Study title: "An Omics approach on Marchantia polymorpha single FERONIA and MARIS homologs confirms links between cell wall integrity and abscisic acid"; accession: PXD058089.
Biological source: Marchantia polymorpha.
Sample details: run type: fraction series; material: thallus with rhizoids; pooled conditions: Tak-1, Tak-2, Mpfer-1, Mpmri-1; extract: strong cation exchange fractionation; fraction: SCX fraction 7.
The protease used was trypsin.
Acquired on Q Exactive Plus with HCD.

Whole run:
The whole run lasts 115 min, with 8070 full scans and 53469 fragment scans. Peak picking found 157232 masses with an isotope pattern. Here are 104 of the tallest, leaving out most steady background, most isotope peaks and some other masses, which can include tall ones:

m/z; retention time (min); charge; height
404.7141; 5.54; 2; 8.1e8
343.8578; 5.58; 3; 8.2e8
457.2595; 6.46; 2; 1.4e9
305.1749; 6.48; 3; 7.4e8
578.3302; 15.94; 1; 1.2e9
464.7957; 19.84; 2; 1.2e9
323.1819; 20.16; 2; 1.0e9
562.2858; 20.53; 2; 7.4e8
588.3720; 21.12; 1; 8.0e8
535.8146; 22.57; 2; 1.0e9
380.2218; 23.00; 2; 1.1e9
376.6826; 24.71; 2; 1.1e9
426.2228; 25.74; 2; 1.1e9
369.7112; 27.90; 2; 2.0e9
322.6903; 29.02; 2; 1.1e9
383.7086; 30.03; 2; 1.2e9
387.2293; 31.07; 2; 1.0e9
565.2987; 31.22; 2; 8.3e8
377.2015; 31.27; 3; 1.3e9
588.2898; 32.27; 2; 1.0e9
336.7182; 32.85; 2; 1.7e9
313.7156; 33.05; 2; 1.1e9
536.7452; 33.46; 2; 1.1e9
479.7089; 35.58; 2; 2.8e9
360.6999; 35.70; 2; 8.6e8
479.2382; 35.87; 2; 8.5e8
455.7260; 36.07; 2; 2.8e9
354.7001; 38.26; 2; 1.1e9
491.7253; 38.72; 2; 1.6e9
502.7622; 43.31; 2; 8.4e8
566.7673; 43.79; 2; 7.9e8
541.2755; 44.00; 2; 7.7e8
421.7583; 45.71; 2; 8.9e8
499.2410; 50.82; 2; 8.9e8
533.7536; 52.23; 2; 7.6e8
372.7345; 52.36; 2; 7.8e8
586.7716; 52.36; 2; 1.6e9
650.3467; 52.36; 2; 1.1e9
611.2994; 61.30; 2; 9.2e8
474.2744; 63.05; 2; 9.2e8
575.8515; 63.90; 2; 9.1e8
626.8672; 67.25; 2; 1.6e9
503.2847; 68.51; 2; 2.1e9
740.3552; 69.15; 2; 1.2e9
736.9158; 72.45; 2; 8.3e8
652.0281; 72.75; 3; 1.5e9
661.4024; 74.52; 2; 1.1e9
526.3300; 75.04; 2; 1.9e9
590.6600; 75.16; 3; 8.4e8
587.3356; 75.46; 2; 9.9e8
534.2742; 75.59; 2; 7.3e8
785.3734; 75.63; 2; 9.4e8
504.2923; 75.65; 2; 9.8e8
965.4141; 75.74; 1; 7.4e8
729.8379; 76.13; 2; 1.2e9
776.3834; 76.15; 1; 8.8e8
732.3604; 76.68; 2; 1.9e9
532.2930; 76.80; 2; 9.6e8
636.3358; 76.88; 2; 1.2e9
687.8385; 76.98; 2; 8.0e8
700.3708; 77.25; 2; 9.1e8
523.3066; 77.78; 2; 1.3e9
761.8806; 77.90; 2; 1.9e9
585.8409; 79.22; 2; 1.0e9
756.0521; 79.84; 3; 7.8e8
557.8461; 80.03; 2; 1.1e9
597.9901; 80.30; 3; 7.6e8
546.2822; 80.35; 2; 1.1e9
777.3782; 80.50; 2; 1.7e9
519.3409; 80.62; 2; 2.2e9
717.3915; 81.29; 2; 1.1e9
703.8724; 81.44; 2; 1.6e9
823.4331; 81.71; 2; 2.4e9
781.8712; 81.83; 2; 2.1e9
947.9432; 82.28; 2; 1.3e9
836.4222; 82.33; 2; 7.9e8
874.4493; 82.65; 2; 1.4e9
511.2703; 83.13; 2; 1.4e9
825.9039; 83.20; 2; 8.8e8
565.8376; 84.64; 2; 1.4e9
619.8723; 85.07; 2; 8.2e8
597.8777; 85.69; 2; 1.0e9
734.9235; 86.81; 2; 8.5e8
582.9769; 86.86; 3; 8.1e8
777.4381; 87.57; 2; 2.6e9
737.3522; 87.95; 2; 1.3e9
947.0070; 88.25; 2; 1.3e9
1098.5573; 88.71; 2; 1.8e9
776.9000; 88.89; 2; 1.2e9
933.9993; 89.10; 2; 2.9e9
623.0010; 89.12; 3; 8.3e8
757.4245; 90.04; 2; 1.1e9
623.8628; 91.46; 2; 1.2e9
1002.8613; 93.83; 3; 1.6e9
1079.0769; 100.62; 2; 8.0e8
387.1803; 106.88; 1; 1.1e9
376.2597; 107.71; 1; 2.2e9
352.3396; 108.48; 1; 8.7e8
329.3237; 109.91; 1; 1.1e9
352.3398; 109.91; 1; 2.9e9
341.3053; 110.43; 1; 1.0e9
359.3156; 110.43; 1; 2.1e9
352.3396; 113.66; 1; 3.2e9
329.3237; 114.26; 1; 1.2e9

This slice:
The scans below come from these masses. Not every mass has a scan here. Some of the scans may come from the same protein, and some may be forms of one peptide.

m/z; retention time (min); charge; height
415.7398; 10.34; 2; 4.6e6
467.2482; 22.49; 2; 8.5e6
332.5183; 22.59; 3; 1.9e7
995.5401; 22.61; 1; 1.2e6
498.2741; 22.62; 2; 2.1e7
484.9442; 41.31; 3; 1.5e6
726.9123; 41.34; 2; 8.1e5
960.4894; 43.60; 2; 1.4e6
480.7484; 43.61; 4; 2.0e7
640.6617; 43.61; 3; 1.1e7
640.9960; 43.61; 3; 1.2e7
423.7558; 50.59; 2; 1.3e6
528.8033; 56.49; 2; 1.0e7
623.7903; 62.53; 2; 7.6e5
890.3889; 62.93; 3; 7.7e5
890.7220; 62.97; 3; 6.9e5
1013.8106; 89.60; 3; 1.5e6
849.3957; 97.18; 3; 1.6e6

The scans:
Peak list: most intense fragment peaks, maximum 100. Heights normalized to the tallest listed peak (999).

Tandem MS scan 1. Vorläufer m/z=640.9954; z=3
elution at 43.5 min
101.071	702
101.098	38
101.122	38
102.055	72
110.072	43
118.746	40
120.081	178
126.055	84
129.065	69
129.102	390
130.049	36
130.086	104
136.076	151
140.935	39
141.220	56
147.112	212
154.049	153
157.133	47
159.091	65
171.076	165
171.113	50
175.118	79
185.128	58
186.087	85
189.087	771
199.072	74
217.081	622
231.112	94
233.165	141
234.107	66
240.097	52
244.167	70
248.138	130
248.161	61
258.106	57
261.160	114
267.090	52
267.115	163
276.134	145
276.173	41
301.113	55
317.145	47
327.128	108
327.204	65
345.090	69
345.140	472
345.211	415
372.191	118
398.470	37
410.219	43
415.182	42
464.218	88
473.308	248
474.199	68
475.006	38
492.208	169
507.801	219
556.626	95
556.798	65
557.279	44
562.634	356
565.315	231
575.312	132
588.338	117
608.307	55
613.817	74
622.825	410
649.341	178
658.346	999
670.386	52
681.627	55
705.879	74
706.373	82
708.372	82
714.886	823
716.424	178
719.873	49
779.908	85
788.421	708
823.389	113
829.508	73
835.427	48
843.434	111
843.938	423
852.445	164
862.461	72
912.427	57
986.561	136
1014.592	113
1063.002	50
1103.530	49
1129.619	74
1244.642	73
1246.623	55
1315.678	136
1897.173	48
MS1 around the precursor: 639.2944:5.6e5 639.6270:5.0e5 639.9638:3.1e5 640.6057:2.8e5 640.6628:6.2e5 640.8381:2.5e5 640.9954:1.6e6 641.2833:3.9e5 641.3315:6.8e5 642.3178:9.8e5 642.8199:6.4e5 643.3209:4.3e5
Peptide candidates:
1. SEQFLADDGQIKDKPTK via the M+1 peak (confidence 99%)
Matched peaks: 658.346 y12++; 714.886 y13++; 189.087 a2; 788.421 y14++; 101.071 immonium Q; 217.081 b2; 345.140 b3; 843.938 y15-NH3++; 345.211 y3; 622.825 y11++; 129.102 y1-H2O; 473.308 y4; 565.315 y10++; 507.801 y9++; 147.112 y1; 649.341 y12-H2O++; 120.081 immonium F; 716.424 y6; 492.208 b4; 852.445 y15++; 276.134 int QF; 233.165 int FL-CO; 1315.678 y12; 248.138 int QF-CO; 588.338 y5; 261.160 int FL; 1014.592 y9; 843.434 y15-H2O++; 327.128 b3-H2O; 130.086 y1-NH3; 779.908 y14-NH3++; 186.087 int GQ; 706.373 y13-NH3++; 613.817 y11-H2O++; 705.879 y13-H2O++; 1129.619 y10; 199.072 b2-H2O; 1244.642 y11; 829.508 y7; 102.055 immonium E; 474.199 b4-H2O; 327.204 y3-H2O; 556.798 y10-NH3++; 248.161 y2; 185.128 int LA; 258.106 int EQ; 301.113 int DGQ; 240.097 int EQ-H2O; 317.145 a3; 157.133 int LA-CO; 415.182 int LADD

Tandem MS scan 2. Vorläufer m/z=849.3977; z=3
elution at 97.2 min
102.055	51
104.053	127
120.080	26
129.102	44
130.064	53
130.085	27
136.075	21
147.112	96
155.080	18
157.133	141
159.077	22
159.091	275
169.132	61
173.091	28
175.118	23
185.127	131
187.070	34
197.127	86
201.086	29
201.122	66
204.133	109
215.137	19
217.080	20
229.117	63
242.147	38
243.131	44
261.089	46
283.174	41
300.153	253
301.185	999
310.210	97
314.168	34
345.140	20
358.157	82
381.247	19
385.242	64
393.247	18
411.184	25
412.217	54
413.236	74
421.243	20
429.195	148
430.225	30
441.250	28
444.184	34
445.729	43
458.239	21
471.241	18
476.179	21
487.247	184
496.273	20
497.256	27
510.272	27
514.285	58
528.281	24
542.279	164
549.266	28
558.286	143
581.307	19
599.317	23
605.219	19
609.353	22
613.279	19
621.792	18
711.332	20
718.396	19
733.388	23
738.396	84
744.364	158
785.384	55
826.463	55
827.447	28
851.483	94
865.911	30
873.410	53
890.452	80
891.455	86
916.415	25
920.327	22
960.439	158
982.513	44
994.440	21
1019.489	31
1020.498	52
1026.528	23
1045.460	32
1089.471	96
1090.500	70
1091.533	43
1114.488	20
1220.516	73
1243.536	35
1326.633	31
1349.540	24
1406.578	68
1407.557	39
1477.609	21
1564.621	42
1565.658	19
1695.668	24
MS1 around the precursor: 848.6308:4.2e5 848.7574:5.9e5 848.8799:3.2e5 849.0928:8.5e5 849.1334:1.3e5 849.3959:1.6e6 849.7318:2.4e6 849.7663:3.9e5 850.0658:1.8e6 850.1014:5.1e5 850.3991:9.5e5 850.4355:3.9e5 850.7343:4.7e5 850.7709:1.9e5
Peptide candidates:
1. ALDLEPVIMSAGEMESEWAGEPGK (confidence 99%)
Matched peaks: 301.185 y3; 159.091 immonium W; 300.153 b3; 487.247 y5; 542.279 b5; 960.439 y9; 744.364 y7; 558.286 y6; 157.133 a2; 185.127 b2; 104.053 immonium M; 204.133 y2; 310.210 int PVI; 147.112 y1; 1089.471 y10; 851.483 b8; 197.127 int PV; 738.396 b7; 358.157 int DLE; 413.236 b4; 1220.516 y11; 1406.578 y13; 201.122 int LD-CO; 385.242 a4; 229.117 int LD; 169.132 int PV-CO; 514.285 a5; 412.217 y4-H2O; 873.410 y8; 102.055 immonium E; 261.089 int EM; 129.102 y1-H2O; 243.131 int LE; 982.513 b9; 283.174 y3-H2O; 444.184 int EWAG; 187.070 int GE; 430.225 y4; 441.250 int PVIM; 130.085 y1-NH3; 528.281 int PVIMS; 599.317 int PVIMSA; 159.077 int SA; 994.440 y19-NH3++; 1477.609 y14; 345.140 int SAGE; 217.080 int ES; 215.137 int LE-CO; 471.241 int LDLE; 155.080 int PG

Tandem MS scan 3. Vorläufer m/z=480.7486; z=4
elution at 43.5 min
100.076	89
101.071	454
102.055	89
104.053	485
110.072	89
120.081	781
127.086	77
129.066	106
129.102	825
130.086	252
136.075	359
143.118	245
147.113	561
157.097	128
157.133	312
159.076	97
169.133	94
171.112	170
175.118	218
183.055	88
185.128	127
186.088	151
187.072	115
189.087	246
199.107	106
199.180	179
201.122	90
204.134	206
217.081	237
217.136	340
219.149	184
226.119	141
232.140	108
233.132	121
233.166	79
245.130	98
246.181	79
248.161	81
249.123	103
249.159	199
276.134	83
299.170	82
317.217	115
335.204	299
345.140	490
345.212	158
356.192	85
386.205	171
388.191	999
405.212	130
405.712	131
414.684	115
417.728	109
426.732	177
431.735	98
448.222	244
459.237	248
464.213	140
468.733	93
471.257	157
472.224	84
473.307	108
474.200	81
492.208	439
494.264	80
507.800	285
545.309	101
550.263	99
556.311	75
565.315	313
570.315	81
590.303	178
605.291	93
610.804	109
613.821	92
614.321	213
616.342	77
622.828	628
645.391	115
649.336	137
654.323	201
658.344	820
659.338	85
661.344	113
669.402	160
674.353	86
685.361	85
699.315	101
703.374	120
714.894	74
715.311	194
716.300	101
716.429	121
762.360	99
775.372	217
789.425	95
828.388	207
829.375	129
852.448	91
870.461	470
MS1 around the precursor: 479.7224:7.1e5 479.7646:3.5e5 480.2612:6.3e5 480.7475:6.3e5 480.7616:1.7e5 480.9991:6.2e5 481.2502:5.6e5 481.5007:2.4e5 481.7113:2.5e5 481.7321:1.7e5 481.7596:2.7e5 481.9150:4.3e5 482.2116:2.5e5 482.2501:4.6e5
Peptide candidates:
1. SEQFLADDGQIKDKPTK (confidence 99%)
Matched peaks: 129.102 y1-H2O; 658.344 y12++; 120.081 immonium F; 622.828 y11++; 147.113 y1; 345.140 b3; 101.071 immonium Q; 492.208 b4; 565.315 y10++; 507.800 y9++; 130.086 y1-NH3; 189.087 a2; 217.081 b2; 426.732 y15++++; 345.212 y3; 464.213 a4; 649.336 y12-H2O++; 716.429 y6; 473.307 y4; 605.291 b5; 613.821 y11-H2O++; 852.448 y15++; 102.055 immonium E; 299.170 int GQI; 474.200 b4-H2O; 248.161 y2; 556.311 y10-H2O++

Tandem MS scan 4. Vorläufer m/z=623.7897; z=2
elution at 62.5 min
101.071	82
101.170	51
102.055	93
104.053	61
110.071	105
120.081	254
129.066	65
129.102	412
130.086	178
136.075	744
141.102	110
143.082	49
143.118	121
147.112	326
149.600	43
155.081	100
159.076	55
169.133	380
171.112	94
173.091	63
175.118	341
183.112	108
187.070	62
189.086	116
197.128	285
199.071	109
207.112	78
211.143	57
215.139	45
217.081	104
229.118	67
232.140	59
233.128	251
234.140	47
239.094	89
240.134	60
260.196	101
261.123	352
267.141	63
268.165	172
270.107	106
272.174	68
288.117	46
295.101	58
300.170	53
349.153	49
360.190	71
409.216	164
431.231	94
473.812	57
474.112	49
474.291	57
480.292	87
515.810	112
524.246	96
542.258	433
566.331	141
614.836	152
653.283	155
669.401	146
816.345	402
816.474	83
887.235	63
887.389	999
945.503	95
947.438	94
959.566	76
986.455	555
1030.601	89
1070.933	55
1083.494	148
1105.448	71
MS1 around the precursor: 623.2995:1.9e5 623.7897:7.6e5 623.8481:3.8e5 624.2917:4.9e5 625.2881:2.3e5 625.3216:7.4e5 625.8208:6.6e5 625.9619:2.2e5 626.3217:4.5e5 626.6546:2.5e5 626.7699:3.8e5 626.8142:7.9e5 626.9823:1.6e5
Peptide candidates:
1. YPVAYEDSFR (confidence 99%)
Matched peaks: 887.389 y7; 136.075 immonium Y; 986.455 y8; 542.258 y9++; 816.345 y6; 169.133 int PV-CO; 261.123 b2; 175.118 y1; 197.128 int PV; 120.081 immonium F; 233.128 a2; 268.165 int PVA; 409.216 y3; 653.283 y5; 1083.494 y9; 143.118 int VA-CO; 524.246 y4; 431.231 b4; 171.112 int VA; 102.055 immonium E; 360.190 b3

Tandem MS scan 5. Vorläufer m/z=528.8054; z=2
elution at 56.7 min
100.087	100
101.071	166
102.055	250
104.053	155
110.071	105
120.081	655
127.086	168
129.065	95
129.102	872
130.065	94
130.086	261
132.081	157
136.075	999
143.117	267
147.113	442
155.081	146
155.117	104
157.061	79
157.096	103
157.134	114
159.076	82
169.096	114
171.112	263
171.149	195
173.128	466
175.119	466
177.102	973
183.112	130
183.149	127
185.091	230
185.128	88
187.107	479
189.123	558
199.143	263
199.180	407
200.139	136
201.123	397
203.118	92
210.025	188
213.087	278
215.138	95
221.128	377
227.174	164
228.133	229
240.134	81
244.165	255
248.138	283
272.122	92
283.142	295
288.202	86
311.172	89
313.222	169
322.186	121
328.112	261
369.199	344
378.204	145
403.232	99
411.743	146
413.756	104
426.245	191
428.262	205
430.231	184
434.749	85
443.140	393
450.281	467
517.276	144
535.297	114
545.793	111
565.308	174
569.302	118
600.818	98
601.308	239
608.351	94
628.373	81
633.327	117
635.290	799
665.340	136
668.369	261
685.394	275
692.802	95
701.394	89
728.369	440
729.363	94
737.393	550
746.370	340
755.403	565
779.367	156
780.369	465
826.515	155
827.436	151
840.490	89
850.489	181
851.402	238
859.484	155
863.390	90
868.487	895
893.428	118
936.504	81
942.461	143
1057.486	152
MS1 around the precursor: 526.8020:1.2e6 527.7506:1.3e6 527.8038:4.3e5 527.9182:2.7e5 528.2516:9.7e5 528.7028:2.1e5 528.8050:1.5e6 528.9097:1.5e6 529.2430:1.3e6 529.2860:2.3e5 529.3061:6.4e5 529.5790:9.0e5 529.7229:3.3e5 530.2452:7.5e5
Peptide candidates:
1. KQTGPGVSLLG (confidence 60%)
2. other (confidence 40%)
Matched peaks: 868.487 b9; 755.403 b8; 189.123 y2; 737.393 b8-H2O; 369.199 b8-H2O++; 171.112 y2-H2O; 668.369 b7; 101.071 immonium Q; 378.204 b8++; 569.302 b6; 840.490 a9; 434.749 b9++; 240.134 b2-NH3

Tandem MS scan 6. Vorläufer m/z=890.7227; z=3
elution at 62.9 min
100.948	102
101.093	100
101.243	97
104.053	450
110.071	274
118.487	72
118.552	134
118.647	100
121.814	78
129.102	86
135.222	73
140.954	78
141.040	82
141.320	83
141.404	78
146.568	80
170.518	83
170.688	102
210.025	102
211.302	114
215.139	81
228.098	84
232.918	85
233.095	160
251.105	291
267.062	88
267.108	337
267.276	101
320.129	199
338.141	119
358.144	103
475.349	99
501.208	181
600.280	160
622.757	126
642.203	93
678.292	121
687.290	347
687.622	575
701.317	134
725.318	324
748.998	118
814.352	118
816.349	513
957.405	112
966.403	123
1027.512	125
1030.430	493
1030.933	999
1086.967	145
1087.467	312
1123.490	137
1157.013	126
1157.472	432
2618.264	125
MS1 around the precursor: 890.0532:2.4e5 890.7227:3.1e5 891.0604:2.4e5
Peptide candidates:
1. HEAYVTDPEDPHHVSSEEIASSMT via the M+2 peak (confidence 90%)
Matched peaks: 1030.933 b18++ 13C; 816.349 b7; 1030.430 b18++; 104.053 immonium M; 1157.472 b10; 687.290 b12-H2O++; 267.108 b2; 1087.467 b19++ 13C; 251.105 y2; 110.071 immonium H; 320.129 b3-H2O; 501.208 b4; 600.280 b5; 233.095 y2-H2O; 1086.967 b19++; 701.317 b6; 1157.013 b21-H2O++; 338.141 b3; 814.352 b14++

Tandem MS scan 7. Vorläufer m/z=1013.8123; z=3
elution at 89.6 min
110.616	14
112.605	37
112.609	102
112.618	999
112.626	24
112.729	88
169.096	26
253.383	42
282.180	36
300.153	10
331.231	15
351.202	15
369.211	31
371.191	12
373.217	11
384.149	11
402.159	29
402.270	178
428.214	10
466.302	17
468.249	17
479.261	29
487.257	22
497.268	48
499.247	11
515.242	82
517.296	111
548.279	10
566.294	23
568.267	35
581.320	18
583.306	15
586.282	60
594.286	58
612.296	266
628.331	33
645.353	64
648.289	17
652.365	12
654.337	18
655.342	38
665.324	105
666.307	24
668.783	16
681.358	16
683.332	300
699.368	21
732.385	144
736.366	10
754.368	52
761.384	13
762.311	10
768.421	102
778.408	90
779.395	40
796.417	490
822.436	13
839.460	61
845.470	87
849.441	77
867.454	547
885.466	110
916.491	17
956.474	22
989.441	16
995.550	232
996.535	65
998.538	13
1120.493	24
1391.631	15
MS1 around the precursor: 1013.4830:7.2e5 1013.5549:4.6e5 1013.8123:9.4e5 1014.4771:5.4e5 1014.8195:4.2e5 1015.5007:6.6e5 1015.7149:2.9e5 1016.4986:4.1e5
Peptide candidates:
1. FENTQC(+57.02)TVNNQIVVGTLMNLC(+57.02)DNPTR via the M+1 peak (confidence 60%)
2. other (confidence 40%)
Matched peaks: 1120.493 y9; 487.257 y4; 989.441 y8; 1391.631 y12; 373.217 y3; 762.311 y6

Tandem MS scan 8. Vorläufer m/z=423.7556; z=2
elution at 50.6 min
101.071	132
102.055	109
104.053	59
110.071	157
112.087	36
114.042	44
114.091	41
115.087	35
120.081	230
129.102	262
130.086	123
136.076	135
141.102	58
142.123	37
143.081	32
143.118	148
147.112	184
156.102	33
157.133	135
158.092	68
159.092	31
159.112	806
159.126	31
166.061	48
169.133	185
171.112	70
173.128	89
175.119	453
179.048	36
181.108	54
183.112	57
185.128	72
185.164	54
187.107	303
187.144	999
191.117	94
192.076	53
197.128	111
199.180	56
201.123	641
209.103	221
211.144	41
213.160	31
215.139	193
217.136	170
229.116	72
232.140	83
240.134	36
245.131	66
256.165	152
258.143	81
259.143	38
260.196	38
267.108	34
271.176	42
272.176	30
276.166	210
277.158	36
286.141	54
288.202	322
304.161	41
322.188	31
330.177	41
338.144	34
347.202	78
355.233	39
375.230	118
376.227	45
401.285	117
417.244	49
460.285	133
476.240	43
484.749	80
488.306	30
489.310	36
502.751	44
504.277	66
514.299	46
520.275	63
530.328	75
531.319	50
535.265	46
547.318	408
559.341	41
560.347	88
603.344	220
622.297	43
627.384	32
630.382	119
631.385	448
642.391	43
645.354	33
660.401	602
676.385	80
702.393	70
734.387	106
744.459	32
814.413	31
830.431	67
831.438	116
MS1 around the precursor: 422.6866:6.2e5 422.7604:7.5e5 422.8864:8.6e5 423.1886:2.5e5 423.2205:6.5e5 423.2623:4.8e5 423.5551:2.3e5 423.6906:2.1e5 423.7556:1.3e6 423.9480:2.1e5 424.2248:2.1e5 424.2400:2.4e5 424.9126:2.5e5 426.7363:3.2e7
Peptide candidates:
1. SVLSIATR (confidence 99%)
Matched peaks: 159.112 a2; 660.401 y6; 175.119 y1; 547.318 y5; 187.107 b2; 276.166 y2; 460.285 y4; 347.202 y3; 158.092 y1-NH3; 642.391 y6-H2O; 330.177 y3-NH3; 259.143 y2-NH3; 112.087 immonium R-NH3; 322.188 y6-NH3++

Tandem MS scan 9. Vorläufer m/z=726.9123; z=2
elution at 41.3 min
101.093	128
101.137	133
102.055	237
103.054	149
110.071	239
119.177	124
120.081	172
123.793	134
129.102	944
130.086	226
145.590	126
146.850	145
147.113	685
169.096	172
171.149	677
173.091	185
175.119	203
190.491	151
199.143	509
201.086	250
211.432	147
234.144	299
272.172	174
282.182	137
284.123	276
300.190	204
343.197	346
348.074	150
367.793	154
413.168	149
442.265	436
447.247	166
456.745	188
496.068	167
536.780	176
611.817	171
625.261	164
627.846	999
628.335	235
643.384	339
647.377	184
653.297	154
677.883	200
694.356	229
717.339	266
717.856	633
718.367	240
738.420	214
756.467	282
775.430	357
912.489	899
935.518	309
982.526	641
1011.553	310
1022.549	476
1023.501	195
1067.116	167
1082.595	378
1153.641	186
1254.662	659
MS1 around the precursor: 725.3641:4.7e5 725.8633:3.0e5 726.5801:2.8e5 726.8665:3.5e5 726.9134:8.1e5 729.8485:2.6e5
Peptide candidates:
1. VVTAAVHQVTSNVK (confidence 99%)
Matched peaks: 627.846 y12++; 129.102 y1-H2O; 912.489 y8; 147.113 y1; 171.149 a2; 1254.662 y12; 199.143 b2; 442.265 b5; 1082.595 y10; 775.430 y7; 343.197 y3-NH3; 1011.553 y9; 110.071 immonium H; 130.086 y1-NH3; 300.190 b3; 456.745 y8++; 1153.641 y11; 173.091 int TA; 647.377 y6; 282.182 b3-H2O

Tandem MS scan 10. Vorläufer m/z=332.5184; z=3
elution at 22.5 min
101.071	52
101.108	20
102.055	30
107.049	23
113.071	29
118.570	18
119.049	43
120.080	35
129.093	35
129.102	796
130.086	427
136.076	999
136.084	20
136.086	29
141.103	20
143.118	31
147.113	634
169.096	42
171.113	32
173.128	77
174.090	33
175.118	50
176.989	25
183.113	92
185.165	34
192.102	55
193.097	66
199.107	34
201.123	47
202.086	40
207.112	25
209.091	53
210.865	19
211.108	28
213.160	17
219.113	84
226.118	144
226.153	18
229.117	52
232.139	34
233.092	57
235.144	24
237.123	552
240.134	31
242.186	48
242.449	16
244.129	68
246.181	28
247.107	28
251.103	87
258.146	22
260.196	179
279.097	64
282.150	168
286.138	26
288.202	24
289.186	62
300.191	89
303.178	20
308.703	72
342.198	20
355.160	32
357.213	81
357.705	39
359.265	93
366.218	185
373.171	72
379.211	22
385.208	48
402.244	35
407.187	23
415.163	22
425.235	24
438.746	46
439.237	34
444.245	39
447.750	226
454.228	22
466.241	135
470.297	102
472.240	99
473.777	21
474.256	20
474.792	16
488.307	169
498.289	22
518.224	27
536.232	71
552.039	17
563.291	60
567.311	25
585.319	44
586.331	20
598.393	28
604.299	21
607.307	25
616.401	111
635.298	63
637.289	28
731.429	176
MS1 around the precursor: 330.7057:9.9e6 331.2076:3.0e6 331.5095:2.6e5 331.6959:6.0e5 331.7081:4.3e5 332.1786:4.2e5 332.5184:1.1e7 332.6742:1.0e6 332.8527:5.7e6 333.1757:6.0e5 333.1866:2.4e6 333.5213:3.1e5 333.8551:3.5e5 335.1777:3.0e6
Peptide candidates:
1. TYDKEVLK (confidence 99%)
Matched peaks: 136.076 immonium Y; 129.102 y1-H2O; 147.113 y1; 237.123 a2; 130.086 y1-NH3; 447.750 y7++; 366.218 y6++; 260.196 y2; 731.429 y6; 488.307 y4; 616.401 y5; 470.297 y4-H2O; 472.240 int DKEV; 359.265 y3; 300.191 y5-NH3++; 251.103 int YD-CO; 357.213 y6-H2O++; 308.703 y5++; 373.171 int DKE; 536.232 int YDKE; 244.129 int DK; 279.097 int YD; 229.117 int EV; 242.186 y2-H2O; 201.123 int EV-CO; 438.746 y7-H2O++; 357.705 y6-NH3++; 439.237 y7-NH3++; 185.165 int VL-CO; 355.160 int DKE-H2O; 240.134 int KE-H2O; 102.055 immonium E; 247.107 b2-H2O; 211.108 int EV-H2O; 598.393 y5-H2O; 258.146 int KE; 101.108 immonium K; 213.160 int VL

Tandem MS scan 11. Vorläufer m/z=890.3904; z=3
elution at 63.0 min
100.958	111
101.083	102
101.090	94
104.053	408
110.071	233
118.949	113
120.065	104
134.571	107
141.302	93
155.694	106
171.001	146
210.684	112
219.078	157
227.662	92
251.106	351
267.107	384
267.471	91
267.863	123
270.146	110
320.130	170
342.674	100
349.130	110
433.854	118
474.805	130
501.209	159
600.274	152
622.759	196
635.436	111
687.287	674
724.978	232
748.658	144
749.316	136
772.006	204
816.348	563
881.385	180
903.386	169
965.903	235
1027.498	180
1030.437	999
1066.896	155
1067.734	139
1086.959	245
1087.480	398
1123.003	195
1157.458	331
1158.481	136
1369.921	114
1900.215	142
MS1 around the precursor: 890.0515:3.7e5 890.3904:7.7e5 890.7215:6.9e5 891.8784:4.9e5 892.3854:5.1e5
Peptide candidates:
1. HEAYVTDPEDPHHVSSEEIASSMT via the M+1 peak (confidence 90%)
Matched peaks: 1030.437 b18++; 687.287 b12-H2O++; 816.348 b7; 104.053 immonium M; 267.107 b2; 251.106 y2; 1157.458 b10; 1086.959 b19++; 965.903 b17++; 110.071 immonium H; 320.130 b3-H2O; 501.209 b4; 219.078 int SM; 600.274 b5; 120.065 y1

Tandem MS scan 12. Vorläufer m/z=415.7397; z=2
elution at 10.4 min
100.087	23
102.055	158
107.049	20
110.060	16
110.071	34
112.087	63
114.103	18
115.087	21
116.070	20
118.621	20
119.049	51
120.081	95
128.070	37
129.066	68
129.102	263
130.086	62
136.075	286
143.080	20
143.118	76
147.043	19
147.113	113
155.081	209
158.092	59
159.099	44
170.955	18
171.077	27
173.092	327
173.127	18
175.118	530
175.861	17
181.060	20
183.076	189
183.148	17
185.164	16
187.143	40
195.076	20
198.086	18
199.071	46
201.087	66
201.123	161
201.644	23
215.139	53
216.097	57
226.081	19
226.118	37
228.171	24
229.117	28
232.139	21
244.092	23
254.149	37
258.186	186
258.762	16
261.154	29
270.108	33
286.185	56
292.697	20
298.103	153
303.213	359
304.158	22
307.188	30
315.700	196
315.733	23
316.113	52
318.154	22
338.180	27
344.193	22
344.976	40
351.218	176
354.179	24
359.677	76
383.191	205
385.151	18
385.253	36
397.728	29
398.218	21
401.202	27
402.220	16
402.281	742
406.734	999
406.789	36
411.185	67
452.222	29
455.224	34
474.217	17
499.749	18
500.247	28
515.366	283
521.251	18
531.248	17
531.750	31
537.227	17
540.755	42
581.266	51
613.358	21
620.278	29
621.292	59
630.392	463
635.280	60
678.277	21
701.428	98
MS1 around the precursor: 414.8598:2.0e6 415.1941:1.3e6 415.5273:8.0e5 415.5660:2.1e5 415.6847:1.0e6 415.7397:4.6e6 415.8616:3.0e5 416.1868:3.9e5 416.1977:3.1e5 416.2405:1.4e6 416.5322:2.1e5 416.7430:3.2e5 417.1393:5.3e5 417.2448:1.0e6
Peptide candidates:
1. EADIVKR (confidence 99%)
Matched peaks: 406.734 precursor-H2O++; 402.281 y3; 175.118 y1; 630.392 y5; 303.213 y2; 173.092 a2; 515.366 y4; 315.700 y5++; 183.076 b2-H2O; 258.186 y4++; 351.218 y6++; 201.123 int DI-CO; 102.055 a1; 298.103 b3-H2O; 701.428 y6; 411.185 b4-H2O; 201.087 b2; 112.087 immonium R-NH3; 158.092 y1-NH3; 286.185 y2-NH3; 316.113 b3; 385.253 y3-NH3; 307.188 y5-NH3++; 229.117 int DI; 228.171 int VK

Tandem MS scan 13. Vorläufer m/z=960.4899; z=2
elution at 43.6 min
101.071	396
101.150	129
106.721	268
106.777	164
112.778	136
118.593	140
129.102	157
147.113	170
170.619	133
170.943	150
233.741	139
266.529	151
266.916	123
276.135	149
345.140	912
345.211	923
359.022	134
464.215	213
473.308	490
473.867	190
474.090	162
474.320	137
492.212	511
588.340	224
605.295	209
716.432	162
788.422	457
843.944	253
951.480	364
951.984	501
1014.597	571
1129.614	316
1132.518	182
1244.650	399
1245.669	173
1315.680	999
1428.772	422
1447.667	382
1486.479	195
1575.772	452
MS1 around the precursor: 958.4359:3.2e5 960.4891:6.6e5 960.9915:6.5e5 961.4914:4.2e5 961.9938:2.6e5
The same neutral mass as scan 3, at another charge and at about the same time. Recurring here: scan 3's b3, b4, b5, y1, y3, y4 and y6.
Peptide candidates:
1. SEQFLADDGQIKDKPTK (confidence 99%)
Matched peaks: 1315.680 y12; 345.211 y3; 345.140 b3; 1014.597 y9; 492.212 b4; 951.984 precursor-NH3++; 473.308 y4; 788.422 y14++; 1575.772 b14; 1428.772 y13; 1244.650 y11; 101.071 immonium Q; 1447.667 b13; 951.480 precursor-H2O++; 1129.614 y10; 843.944 y15-NH3++; 588.340 y5; 464.215 a4; 605.295 b5; 147.113 y1; 716.432 y6; 129.102 y1-H2O; 276.135 int QF

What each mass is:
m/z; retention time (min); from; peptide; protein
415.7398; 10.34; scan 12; EADIVKR; Ribulose bisphosphate carboxylase/oxygenase activase, chloroplastic (A0A2R6X7L7)
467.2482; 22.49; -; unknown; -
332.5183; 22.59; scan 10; TYDKEVLK; Ribulose bisphosphate carboxylase/oxygenase activase, chloroplastic (A0A2R6X7L7)
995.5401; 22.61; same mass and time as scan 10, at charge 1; TYDKEVLK; Ribulose bisphosphate carboxylase/oxygenase activase, chloroplastic (A0A2R6X7L7)
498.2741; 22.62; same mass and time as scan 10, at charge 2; TYDKEVLK; Ribulose bisphosphate carboxylase/oxygenase activase, chloroplastic (A0A2R6X7L7)
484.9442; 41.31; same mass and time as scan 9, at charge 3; VVTAAVHQVTSNVK; THUMP domain-containing protein (A0A176VHI3)
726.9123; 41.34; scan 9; VVTAAVHQVTSNVK; THUMP domain-containing protein (A0A176VHI3)
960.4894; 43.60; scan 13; SEQFLADDGQIKDKPTK; Ribulose bisphosphate carboxylase/oxygenase activase, chloroplastic (A0A2R6X7L7)
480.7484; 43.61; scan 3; SEQFLADDGQIKDKPTK; Ribulose bisphosphate carboxylase/oxygenase activase, chloroplastic (A0A2R6X7L7)
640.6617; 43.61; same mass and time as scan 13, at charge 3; SEQFLADDGQIKDKPTK; Ribulose bisphosphate carboxylase/oxygenase activase, chloroplastic (A0A2R6X7L7)
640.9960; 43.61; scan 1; SEQFLADDGQIKDKPTK via the M+1 peak; Ribulose bisphosphate carboxylase/oxygenase activase, chloroplastic (A0A2R6X7L7)
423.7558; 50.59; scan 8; SVLSIATR; THUMP domain-containing protein (A0A176VHI3)
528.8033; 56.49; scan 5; KQTGPGVSLLG (uncertain); Ribulose bisphosphate carboxylase/oxygenase activase, chloroplastic (A0A2R6X7L7), if the peptide is right
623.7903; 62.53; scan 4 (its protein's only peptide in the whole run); YPVAYEDSFR; Alpha/beta hydrolase fold-3 domain-containing protein (A0A176VRS1) (rests on one peptide)
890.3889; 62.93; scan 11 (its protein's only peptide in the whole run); HEAYVTDPEDPHHVSSEEIASSMT via the M+1 peak; Uncharacterized protein (A0A176WCN9) (rests on one peptide)
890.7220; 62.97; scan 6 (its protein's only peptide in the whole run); HEAYVTDPEDPHHVSSEEIASSMT via the M+2 peak; Uncharacterized protein (A0A176WCN9) (rests on one peptide)
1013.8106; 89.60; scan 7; FENTQC(+57.02)TVNNQIVVGTLMNLC(+57.02)DNPTR via the M+1 peak (uncertain); Ribulose bisphosphate carboxylase/oxygenase activase, chloroplastic (A0A2R6X7L7), if the peptide is right
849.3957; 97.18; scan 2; ALDLEPVIMSAGEMESEWAGEPGK; Ribulose bisphosphate carboxylase/oxygenase activase, chloroplastic (A0A2R6X7L7)

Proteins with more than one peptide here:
- Scans 1, 2, 3, 10, 12 and 13: 4 peptides of Ribulose bisphosphate carboxylase/oxygenase activase, chloroplastic (MARPO_0031s0065, A0A2R6X7L7). These scans cover residues 100-116, 239-262, 330-336 and 411-418 of its 490 residues. Scans 5 and 7 may belong here too.
- Scans 8 and 9: 2 peptides of THUMP domain-containing protein (AXG93_2338s1190, A0A176VHI3). These scans cover residues 204-211 and 305-318 of its 375 residues.